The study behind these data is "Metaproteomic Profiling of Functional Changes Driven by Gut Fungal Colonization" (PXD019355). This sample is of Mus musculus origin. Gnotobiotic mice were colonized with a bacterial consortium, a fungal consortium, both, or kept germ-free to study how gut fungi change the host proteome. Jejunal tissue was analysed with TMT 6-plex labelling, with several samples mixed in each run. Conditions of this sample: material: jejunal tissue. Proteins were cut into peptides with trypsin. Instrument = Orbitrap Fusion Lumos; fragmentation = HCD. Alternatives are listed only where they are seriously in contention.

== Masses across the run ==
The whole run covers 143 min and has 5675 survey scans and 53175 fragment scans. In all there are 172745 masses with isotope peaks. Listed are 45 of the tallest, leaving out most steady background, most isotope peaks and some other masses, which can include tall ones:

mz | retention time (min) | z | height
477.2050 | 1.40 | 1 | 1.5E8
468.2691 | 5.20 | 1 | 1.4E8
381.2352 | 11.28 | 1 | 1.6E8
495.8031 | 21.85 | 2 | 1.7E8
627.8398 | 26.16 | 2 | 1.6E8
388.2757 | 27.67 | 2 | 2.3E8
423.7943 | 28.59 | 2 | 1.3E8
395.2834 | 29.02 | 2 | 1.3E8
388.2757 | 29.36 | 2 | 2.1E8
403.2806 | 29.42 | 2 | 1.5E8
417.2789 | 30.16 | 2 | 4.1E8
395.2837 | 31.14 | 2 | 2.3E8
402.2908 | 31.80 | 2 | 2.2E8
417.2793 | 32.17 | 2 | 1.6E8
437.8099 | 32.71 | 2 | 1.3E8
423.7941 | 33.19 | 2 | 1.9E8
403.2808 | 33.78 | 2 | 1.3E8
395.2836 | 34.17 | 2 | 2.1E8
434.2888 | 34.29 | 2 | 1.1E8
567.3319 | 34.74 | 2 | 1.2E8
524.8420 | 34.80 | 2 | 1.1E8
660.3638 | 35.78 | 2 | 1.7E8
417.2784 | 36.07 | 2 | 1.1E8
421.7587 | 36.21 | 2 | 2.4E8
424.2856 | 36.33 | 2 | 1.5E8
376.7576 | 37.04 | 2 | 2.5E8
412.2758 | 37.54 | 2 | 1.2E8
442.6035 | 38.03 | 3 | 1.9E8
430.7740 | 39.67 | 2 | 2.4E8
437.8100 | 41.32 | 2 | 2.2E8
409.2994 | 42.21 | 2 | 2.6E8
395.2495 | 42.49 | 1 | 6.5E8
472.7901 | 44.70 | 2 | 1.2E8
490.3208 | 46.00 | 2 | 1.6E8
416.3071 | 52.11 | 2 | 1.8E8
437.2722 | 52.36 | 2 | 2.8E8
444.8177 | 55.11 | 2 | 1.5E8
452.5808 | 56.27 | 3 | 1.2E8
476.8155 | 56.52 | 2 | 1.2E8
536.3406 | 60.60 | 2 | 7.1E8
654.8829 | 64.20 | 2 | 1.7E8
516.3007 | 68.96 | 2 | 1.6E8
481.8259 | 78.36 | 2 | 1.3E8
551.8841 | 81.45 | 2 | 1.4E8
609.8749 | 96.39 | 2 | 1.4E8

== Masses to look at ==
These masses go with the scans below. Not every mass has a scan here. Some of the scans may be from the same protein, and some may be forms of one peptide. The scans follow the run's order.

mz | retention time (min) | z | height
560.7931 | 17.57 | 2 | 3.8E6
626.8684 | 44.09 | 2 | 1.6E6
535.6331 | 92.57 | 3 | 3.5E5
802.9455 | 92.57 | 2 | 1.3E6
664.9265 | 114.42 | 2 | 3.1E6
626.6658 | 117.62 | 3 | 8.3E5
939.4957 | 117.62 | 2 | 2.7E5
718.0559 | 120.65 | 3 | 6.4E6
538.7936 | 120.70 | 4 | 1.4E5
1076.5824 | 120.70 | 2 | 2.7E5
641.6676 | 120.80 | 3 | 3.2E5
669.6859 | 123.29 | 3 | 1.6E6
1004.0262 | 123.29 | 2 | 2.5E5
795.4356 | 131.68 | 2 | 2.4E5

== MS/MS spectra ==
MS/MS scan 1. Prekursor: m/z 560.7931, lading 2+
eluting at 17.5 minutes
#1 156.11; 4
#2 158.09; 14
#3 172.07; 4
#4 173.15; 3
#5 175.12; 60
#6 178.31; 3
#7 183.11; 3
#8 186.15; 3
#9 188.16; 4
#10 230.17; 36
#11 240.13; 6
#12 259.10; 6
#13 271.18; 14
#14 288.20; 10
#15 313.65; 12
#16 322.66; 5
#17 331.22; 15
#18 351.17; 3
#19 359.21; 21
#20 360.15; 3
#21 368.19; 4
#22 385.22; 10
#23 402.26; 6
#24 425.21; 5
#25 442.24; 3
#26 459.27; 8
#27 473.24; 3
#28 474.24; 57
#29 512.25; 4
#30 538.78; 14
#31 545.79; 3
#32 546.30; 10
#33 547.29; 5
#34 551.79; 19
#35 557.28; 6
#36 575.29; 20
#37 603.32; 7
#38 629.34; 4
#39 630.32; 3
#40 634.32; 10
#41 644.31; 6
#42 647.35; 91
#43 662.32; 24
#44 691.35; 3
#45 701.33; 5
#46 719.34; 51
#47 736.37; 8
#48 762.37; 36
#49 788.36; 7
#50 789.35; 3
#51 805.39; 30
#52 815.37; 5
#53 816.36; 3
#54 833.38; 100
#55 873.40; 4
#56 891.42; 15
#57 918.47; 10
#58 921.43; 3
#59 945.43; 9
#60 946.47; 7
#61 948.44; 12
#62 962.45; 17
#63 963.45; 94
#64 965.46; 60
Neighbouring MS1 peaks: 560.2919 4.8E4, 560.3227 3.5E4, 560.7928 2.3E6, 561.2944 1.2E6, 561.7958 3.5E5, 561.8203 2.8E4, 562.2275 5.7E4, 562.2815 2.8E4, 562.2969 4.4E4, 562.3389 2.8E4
Matches:
1. [+229.1629]-EDTSGNLR 0.99
Source protein: Annexin A13 (Anxa13, Q99JG3)
Fragment matches: y1-NH3 (158.09) | internal GN (172.07) | y1 (175.12) | cleaved tag (230.17) | internal SGN (259.10) | y2-NH3 (271.18) | y2 (288.20) | a1 (331.22) | b1 (359.21) | internal TSGN (360.15) | y3-NH3 (385.22) | y4-NH3 (442.24) | y4 (459.27) | b2 (474.24) | y5 (546.30) | a3 (547.29) | parent-H2O++ (551.79) | b3-H2O (557.28) | b3 (575.29) | y6-H2O (629.34) | y6-NH3 (630.32) | a4 (634.32) | b4-H2O (644.31) | y6 (647.35) | b4 (662.32) | a5 (691.35) | b5-H2O (701.33) | b5 (719.34) | y7 (762.37) | a6 (805.39) | b6-H2O (815.37) | b6-NH3 (816.36) | b6 (833.38) | a7 (918.47) | b7 (946.47)

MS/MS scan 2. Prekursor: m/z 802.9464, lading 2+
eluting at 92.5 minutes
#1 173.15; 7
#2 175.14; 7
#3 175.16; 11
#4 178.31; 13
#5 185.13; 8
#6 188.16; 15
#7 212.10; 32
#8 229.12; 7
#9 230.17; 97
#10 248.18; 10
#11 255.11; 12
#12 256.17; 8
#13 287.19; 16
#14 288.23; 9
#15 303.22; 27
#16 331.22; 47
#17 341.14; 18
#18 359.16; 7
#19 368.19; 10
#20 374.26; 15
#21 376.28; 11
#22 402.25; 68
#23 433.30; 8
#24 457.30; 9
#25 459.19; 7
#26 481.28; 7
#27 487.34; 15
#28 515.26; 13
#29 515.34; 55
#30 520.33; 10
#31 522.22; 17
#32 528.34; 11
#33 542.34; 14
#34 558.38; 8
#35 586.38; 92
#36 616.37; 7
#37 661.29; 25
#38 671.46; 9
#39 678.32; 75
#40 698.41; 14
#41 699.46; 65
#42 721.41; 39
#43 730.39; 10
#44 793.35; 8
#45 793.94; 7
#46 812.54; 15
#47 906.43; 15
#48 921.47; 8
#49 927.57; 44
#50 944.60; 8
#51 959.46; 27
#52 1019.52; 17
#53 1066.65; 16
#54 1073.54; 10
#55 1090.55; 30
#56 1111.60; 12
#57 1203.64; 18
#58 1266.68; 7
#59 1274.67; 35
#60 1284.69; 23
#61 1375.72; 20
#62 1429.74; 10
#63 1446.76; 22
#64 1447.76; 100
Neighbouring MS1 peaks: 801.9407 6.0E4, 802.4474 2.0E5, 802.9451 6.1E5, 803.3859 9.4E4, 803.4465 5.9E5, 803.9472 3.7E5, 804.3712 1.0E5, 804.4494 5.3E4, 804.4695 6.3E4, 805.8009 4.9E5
Matches:
1. [+229.1629]-TALALLDRPNEY 0.99
Source protein: Annexin A13 (Anxa13, Q99JG3)
Fragment matches: internal AL (185.13) | internal PN (212.10) | internal LD (229.12) | cleaved tag (230.17) | internal ALA (256.17) | a1 (303.22) | b1 (331.22) | internal PNE (341.14) | a2 (374.26) | b2 (402.25) | a3 (487.34) | b3 (515.34) | y4 (522.22) | b8++ (542.34) | a4 (558.38) | b4 (586.38) | y5-NH3 (661.29) | a5 (671.46) | y5 (678.32) | b5 (699.46) | y6 (793.35) | parent-H2O++ (793.94) | b6 (812.54) | y7 (906.43) | b7 (927.57) | y8 (1019.52) | b8-NH3 (1066.65) | y9 (1090.55) | y10 (1203.64) | y11 (1274.67)

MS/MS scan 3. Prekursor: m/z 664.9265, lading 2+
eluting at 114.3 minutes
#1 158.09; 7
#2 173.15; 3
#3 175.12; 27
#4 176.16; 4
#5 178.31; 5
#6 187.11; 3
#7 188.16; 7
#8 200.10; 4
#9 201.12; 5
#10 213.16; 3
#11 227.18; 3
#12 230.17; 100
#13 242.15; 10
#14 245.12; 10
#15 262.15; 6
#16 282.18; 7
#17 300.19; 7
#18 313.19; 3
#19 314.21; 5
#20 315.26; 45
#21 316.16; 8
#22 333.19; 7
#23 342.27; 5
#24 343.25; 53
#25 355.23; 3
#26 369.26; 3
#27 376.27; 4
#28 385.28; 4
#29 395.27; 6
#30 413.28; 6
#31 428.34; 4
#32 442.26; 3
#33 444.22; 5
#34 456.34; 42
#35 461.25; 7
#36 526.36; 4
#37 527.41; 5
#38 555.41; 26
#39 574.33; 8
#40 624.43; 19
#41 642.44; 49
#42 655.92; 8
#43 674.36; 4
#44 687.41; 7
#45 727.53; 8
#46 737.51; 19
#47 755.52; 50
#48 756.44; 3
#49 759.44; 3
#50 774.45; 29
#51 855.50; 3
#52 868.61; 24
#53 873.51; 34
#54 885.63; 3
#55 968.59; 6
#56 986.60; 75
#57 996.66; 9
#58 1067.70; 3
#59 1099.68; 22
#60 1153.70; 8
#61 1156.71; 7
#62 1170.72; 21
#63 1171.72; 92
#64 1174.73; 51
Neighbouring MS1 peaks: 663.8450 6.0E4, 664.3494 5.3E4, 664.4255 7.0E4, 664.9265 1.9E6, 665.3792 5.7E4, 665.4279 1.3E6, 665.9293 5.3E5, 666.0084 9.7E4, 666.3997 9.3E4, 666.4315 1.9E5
Matches:
1. [+229.1629]-ILVSLLQASR 0.99
Source protein: Annexin A13 (Anxa13, Q99JG3)
Fragment matches: y1-NH3 (158.09) | y1 (175.12) | internal VS (187.11) | internal QA (200.10) | internal SL (201.12) | internal LV (213.16) | internal LL (227.18) | cleaved tag (230.17) | internal LQ (242.15) | y2-NH3 (245.12) | y2 (262.15) | internal LVS-H2O (282.18) | internal LVS (300.19) | internal LQA (313.19) | internal SLL (314.21) | a1 (315.26) | y3-NH3 (316.16) | y3 (333.19) | b1 (343.25) | internal LLQ (355.23) | internal LVSL (413.28) | a2 (428.34) | internal SLLQ (442.26) | y4-NH3 (444.22) | b2 (456.34) | y4 (461.25) | a3 (527.41) | b3 (555.41) | y5 (574.33) | b4-H2O (624.43) | b4 (642.44) | parent-H2O++ (655.92) | y6 (687.41) | a5 (727.53) | b5-H2O (737.51) | b5 (755.52) | y7-H2O (756.44) | y7 (774.45) | y8-H2O (855.50) | b6 (868.61) | y8 (873.51) | y9-H2O (968.59) | y9 (986.60) | b7 (996.66) | b8 (1067.70)

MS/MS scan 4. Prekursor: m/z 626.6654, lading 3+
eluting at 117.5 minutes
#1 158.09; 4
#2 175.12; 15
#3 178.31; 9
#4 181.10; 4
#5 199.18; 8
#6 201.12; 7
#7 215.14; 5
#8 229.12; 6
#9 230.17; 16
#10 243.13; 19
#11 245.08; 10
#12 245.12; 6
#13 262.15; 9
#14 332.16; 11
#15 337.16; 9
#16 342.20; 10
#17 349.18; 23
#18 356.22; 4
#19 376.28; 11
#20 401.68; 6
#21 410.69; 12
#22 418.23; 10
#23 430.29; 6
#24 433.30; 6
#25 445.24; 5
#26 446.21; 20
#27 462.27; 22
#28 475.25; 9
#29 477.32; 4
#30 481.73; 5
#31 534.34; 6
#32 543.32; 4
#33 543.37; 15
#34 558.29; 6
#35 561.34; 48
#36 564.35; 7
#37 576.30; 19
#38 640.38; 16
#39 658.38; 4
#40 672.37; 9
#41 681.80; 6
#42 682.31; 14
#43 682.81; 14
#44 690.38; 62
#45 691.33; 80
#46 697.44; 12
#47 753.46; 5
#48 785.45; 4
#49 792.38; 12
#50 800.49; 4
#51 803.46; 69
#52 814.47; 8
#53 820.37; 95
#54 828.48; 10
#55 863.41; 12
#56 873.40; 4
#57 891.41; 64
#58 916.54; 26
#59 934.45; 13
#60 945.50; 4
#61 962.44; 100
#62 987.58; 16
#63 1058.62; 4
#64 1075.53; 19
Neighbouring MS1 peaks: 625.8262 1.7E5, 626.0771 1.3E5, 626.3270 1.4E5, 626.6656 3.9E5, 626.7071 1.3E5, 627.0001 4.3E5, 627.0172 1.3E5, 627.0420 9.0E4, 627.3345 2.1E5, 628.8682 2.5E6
Matches:
1. [+229.1629]-GMGTDEAAIIEVLSSR 0.99
Source protein: Annexin A13 (Anxa13, Q99JG3)
Fragment matches: y1-NH3 (158.09) | y1 (175.12) | internal LS (201.12) | internal IE-CO (215.14) | internal EV (229.12) | cleaved tag (230.17) | internal IE (243.13) | internal DE (245.08) | y2-NH3 (245.12) | y2 (262.15) | y3-NH3 (332.16) | internal IEV (342.20) | y3 (349.18) | internal IIE (356.22) | b2 (418.23) | y4-NH3 (445.24) | y4 (462.27) | b3 (475.25) | y5-H2O (543.32) | b4-H2O (558.29) | y5 (561.34) | b4 (576.30) | y6-H2O (672.37) | y6 (690.38) | b5 (691.33) | y7-H2O (785.45) | a6 (792.38) | y7 (803.46) | b6 (820.37) | a7 (863.41) | b7-H2O (873.40) | b7 (891.41) | y8 (916.54) | a8 (934.45) | b8 (962.44) | y9 (987.58) | y10 (1058.62) | b9 (1075.53)

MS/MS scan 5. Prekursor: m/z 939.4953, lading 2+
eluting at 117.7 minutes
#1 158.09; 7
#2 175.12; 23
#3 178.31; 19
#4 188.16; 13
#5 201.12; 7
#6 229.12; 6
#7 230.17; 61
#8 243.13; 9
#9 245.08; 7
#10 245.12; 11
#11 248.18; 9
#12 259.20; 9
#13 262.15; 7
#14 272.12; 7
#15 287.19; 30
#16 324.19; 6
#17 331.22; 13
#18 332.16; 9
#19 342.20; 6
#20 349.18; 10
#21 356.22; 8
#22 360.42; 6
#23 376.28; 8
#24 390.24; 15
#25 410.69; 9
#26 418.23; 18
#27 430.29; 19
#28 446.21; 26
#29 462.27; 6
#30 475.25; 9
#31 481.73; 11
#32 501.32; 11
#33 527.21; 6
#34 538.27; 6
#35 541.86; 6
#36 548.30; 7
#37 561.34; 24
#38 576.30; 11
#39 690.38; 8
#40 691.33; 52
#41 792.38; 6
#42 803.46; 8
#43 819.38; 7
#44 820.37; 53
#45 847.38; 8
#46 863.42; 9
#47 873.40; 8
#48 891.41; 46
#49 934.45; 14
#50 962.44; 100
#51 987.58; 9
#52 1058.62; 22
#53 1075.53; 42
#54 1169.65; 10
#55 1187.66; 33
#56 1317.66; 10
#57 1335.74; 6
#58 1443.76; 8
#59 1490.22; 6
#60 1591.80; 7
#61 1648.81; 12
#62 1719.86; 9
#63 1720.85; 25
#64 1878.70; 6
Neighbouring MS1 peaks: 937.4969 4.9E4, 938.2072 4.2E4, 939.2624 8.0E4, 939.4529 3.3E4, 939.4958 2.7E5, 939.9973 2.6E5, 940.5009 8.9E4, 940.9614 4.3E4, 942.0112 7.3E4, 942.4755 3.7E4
Same neutral mass as scan 4, at another charge and at about the same time. Recurring here: scan 4's y2, y3, y4, y5, y6, y7, y9 and y10.
Matches:
1. [+229.1629]-GMGTDEAAIIEVLSSR 0.99
Source protein: Annexin A13 (Anxa13, Q99JG3)
Fragment matches: y1-NH3 (158.09) | y1 (175.12) | internal LS (201.12) | internal EV (229.12) | cleaved tag (230.17) | internal IE (243.13) | internal DE (245.08) | y2-NH3 (245.12) | a1 (259.20) | y2 (262.15) | internal EAA (272.12) | b1 (287.19) | internal IEV-H2O (324.19) | y3-NH3 (332.16) | internal IEV (342.20) | y3 (349.18) | internal IIE (356.22) | a2 (390.24) | b2 (418.23) | y4 (462.27) | b3 (475.25) | a4 (548.30) | y5 (561.34) | b4 (576.30) | y6 (690.38) | b5 (691.33) | a6 (792.38) | y7 (803.46) | b6 (820.37) | a7 (863.42) | b7-H2O (873.40) | b7 (891.41) | a8 (934.45) | b8 (962.44) | y9 (987.58) | y10 (1058.62) | b9 (1075.53) | y11-H2O (1169.65) | y11 (1187.66) | b11 (1317.66) | y15 (1591.80)

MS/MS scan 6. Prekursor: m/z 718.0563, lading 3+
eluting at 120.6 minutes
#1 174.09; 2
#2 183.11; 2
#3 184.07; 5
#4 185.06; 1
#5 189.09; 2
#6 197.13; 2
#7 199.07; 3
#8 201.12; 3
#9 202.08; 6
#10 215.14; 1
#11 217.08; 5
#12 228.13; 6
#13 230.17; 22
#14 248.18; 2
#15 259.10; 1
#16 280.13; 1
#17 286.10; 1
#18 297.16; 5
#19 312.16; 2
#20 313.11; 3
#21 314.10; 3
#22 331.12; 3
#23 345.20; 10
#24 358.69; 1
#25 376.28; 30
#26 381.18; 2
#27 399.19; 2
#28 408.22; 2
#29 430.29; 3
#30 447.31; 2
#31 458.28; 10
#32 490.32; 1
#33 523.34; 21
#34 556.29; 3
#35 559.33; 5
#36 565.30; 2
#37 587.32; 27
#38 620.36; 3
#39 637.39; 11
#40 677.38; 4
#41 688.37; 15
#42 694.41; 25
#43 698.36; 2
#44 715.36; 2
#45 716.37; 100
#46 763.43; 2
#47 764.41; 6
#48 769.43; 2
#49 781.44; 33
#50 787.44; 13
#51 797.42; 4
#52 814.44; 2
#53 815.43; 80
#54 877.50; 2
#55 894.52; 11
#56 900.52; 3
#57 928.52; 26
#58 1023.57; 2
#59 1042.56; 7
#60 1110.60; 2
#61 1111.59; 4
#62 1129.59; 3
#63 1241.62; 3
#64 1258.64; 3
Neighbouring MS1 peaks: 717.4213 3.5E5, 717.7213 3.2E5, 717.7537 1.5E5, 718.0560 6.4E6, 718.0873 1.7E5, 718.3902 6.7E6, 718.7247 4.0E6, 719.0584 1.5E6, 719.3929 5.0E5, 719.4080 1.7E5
Matches:
1. [+229.1629]-DLEEVLNSELSGNFK[+229.1629] 0.99
Source protein: Annexin A13 (Anxa13, Q99JG3)
Fragment matches: internal NS-CO (174.09) | internal LS-H2O (183.11) | internal NS-H2O (184.07) | internal SE-CO (189.09) | internal SE-H2O (199.07) | internal LS (201.12) | internal NS (202.08) | internal SE (217.08) | internal LN (228.13) | cleaved tag (230.17) | internal SGN (259.10) | internal NSE-H2O (313.11) | internal NSE (331.12) | b1 (345.20) | y1 (376.28) | a2 (430.29) | b2 (458.28) | y2 (523.34) | a3 (559.33) | b3 (587.32) | y3-NH3 (620.36) | y3 (637.39) | y4-NH3 (677.38) | a4 (688.37) | y4 (694.41) | b4-H2O (698.36) | b4 (716.37) | y5-H2O (763.43) | y5-NH3 (764.41) | y5 (781.44) | a5 (787.44) | b5-H2O (797.42) | b5 (815.43) | y6-NH3 (877.50) | y6 (894.52) | a6 (900.52) | b6 (928.52) | y7 (1023.57) | b7 (1042.56) | y8 (1110.60) | b8-H2O (1111.59) | b8 (1129.59) | b9-NH3 (1241.62) | b9 (1258.64)

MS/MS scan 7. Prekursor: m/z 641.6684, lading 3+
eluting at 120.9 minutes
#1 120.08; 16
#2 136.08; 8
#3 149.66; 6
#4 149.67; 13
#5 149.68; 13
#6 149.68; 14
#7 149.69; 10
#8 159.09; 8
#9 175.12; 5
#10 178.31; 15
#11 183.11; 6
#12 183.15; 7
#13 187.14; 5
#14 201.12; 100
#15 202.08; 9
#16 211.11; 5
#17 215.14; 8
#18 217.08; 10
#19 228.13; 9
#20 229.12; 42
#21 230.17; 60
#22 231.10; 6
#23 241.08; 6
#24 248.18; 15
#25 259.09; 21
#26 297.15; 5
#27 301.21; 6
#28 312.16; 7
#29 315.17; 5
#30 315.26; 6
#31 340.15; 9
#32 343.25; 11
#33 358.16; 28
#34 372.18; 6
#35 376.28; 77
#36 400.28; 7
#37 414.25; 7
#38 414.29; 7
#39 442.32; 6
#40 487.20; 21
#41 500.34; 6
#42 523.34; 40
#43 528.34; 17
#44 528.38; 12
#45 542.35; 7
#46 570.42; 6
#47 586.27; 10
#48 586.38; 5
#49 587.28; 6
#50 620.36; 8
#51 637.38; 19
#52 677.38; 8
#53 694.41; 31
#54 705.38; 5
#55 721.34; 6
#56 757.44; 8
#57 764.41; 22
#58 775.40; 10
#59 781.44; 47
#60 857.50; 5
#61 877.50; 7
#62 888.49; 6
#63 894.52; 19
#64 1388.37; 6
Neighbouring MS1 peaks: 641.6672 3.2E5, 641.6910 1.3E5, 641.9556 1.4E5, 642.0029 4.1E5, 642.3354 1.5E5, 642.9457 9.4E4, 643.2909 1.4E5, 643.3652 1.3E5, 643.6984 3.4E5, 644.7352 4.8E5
Relative to scan 6, the neutral mass is about 229.16 Da lighter. Recurring here: that scan's y1, y2, y3, y4, y5 and y6. Moved by the same mass: scan 6's b2 to 229.12, b3 to 358.16, b4 to 487.20, b5 to 586.27.
Matches:
1. DLEEVLNSELSGNFK[+229.1629] 0.99
Source protein: Annexin A13 (Anxa13, Q99JG3)
Fragment matches: F immonium (120.08) | a2 (201.12) | internal NS (202.08) | b2-H2O (211.11) | internal SE (217.08) | internal LN (228.13) | b2 (229.12) | cleaved tag (230.17) | internal EE-CO (231.10) | internal EE-H2O (241.08) | internal EE (259.09) | internal LNS-H2O (297.15) | internal LNS (315.17) | b3-H2O (340.15) | b3 (358.16) | internal LEE (372.18) | y1 (376.28) | b4 (487.20) | y2 (523.34) | b5 (586.27) | y3-NH3 (620.36) | y3 (637.38) | y4-NH3 (677.38) | y4 (694.41) | y5-NH3 (764.41) | y5 (781.44) | y6-NH3 (877.50) | y6 (894.52)

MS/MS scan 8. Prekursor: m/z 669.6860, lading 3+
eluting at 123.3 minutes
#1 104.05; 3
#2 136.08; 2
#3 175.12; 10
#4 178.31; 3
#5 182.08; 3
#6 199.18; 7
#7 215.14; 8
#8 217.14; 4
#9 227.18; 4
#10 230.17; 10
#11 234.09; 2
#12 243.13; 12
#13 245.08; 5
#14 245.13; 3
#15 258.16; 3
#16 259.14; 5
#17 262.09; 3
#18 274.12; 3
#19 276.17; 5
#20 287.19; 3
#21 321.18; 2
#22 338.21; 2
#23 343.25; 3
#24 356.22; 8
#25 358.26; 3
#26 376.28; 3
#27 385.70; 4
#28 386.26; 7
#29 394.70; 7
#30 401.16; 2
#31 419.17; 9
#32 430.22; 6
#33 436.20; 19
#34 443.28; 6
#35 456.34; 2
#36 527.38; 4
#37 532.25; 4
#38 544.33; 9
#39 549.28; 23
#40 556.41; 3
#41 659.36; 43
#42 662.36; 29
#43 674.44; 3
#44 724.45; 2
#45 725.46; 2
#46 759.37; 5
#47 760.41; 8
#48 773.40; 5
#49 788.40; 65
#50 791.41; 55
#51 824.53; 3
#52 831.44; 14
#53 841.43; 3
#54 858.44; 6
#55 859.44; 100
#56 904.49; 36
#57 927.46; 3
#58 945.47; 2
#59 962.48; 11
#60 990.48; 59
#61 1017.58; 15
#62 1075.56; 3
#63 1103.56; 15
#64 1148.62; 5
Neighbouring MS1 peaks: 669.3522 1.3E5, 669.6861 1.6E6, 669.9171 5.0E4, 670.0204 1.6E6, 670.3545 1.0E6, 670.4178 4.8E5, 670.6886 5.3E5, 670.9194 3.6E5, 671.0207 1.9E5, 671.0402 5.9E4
Matches:
1. [+229.1629]-GVGTDEAMLIEILC[+57.0215]TR 0.99
Source protein: Annexin A13 (Anxa13, Q99JG3)
Fragment matches: M immonium (104.05) | y1 (175.12) | internal LI-CO (199.18) | internal IE-CO (215.14) | internal ML-CO (217.14) | internal LI (227.18) | cleaved tag (230.17) | internal C[+57.0215]T-CO (234.09) | internal IE (243.13) | internal DE (245.08) | internal ML (245.13) | y2-H2O (258.16) | y2-NH3 (259.14) | internal C[+57.0215]T (262.09) | internal LC[+57.0215] (274.12) | y2 (276.17) | b1 (287.19) | internal LIE-H2O (338.21) | internal LIE (356.22) | a2 (358.26) | b2 (386.26) | y3-NH3 (419.17) | y3 (436.20) | b3 (443.28) | y4-NH3 (532.25) | b4 (544.33) | y4 (549.28) | b5 (659.36) | y5 (662.36) | a6 (760.41) | y6-H2O (773.40) | b6 (788.40) | y6 (791.41) | a7 (831.44) | b7-H2O (841.43) | b7 (859.44) | y7 (904.49) | a8 (962.48) | b8 (990.48) | y8 (1017.58) | a9 (1075.56) | b9 (1103.56) | y9 (1148.62)

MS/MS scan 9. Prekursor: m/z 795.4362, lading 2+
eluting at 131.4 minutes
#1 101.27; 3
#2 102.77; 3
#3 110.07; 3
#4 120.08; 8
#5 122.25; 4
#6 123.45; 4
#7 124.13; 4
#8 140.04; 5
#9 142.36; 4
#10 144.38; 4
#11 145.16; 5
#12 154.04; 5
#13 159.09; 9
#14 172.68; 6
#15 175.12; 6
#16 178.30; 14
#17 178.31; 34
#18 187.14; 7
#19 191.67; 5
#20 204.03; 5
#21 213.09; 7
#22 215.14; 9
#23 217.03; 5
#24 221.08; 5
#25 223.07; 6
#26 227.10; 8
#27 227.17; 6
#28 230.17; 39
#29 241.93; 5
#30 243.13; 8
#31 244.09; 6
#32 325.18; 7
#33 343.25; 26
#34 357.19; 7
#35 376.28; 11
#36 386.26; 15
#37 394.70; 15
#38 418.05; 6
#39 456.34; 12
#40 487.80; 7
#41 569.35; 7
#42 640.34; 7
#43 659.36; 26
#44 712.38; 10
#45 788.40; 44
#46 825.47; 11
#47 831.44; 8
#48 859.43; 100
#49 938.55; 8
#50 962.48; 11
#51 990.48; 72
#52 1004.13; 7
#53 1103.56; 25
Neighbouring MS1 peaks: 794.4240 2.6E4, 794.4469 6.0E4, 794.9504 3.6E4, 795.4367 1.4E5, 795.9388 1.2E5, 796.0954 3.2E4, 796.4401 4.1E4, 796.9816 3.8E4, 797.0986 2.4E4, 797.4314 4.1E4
Compared with scan 8, the neutral mass is about 417.18 Da lighter. Shared peaks include that scan's b2, b5, b6, b7, b8 and b9.
Matches:
1. [+229.1629]-GVGTDEAMLIEIL 0.99
Source protein: Annexin A13 (Anxa13, Q99JG3)
Fragment matches: internal IE-CO (215.14) | y2-H2O (227.17) | cleaved tag (230.17) | internal IE (243.13) | b2 (386.26) | b5 (659.36) | b6 (788.40) | a7 (831.44) | b7 (859.43) | a8 (962.48) | b8 (990.48) | b9 (1103.56)

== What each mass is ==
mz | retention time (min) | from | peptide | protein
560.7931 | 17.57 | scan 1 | [+229.1629]-EDTSGNLR | Anxa13
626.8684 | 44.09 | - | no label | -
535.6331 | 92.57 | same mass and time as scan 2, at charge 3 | [+229.1629]-TALALLDRPNEY | Anxa13
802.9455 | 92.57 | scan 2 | [+229.1629]-TALALLDRPNEY | Anxa13
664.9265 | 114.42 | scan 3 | [+229.1629]-ILVSLLQASR | Anxa13
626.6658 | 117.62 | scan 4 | [+229.1629]-GMGTDEAAIIEVLSSR | Anxa13
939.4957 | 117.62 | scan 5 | [+229.1629]-GMGTDEAAIIEVLSSR | Anxa13
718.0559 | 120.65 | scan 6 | [+229.1629]-DLEEVLNSELSGNFK[+229.1629] | Anxa13
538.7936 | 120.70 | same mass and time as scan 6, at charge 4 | [+229.1629]-DLEEVLNSELSGNFK[+229.1629] | Anxa13
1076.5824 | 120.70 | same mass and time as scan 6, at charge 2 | [+229.1629]-DLEEVLNSELSGNFK[+229.1629] | Anxa13
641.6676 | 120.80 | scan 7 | DLEEVLNSELSGNFK[+229.1629] | Anxa13
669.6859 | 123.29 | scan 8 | [+229.1629]-GVGTDEAMLIEILC[+57.0215]TR | Anxa13
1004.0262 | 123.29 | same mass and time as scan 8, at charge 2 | [+229.1629]-GVGTDEAMLIEILC[+57.0215]TR | Anxa13
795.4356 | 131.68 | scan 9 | [+229.1629]-GVGTDEAMLIEIL | Anxa13

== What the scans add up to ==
- Scans 1, 2, 3, 4, 5, 6, 7, 8 and 9: 7 peptides of Annexin A13 (Anxa13, Q99JG3). These scans cover residues 30-45, 64-78, 80-91, 102-117, 143-150 and 152-161 of its 317 residues.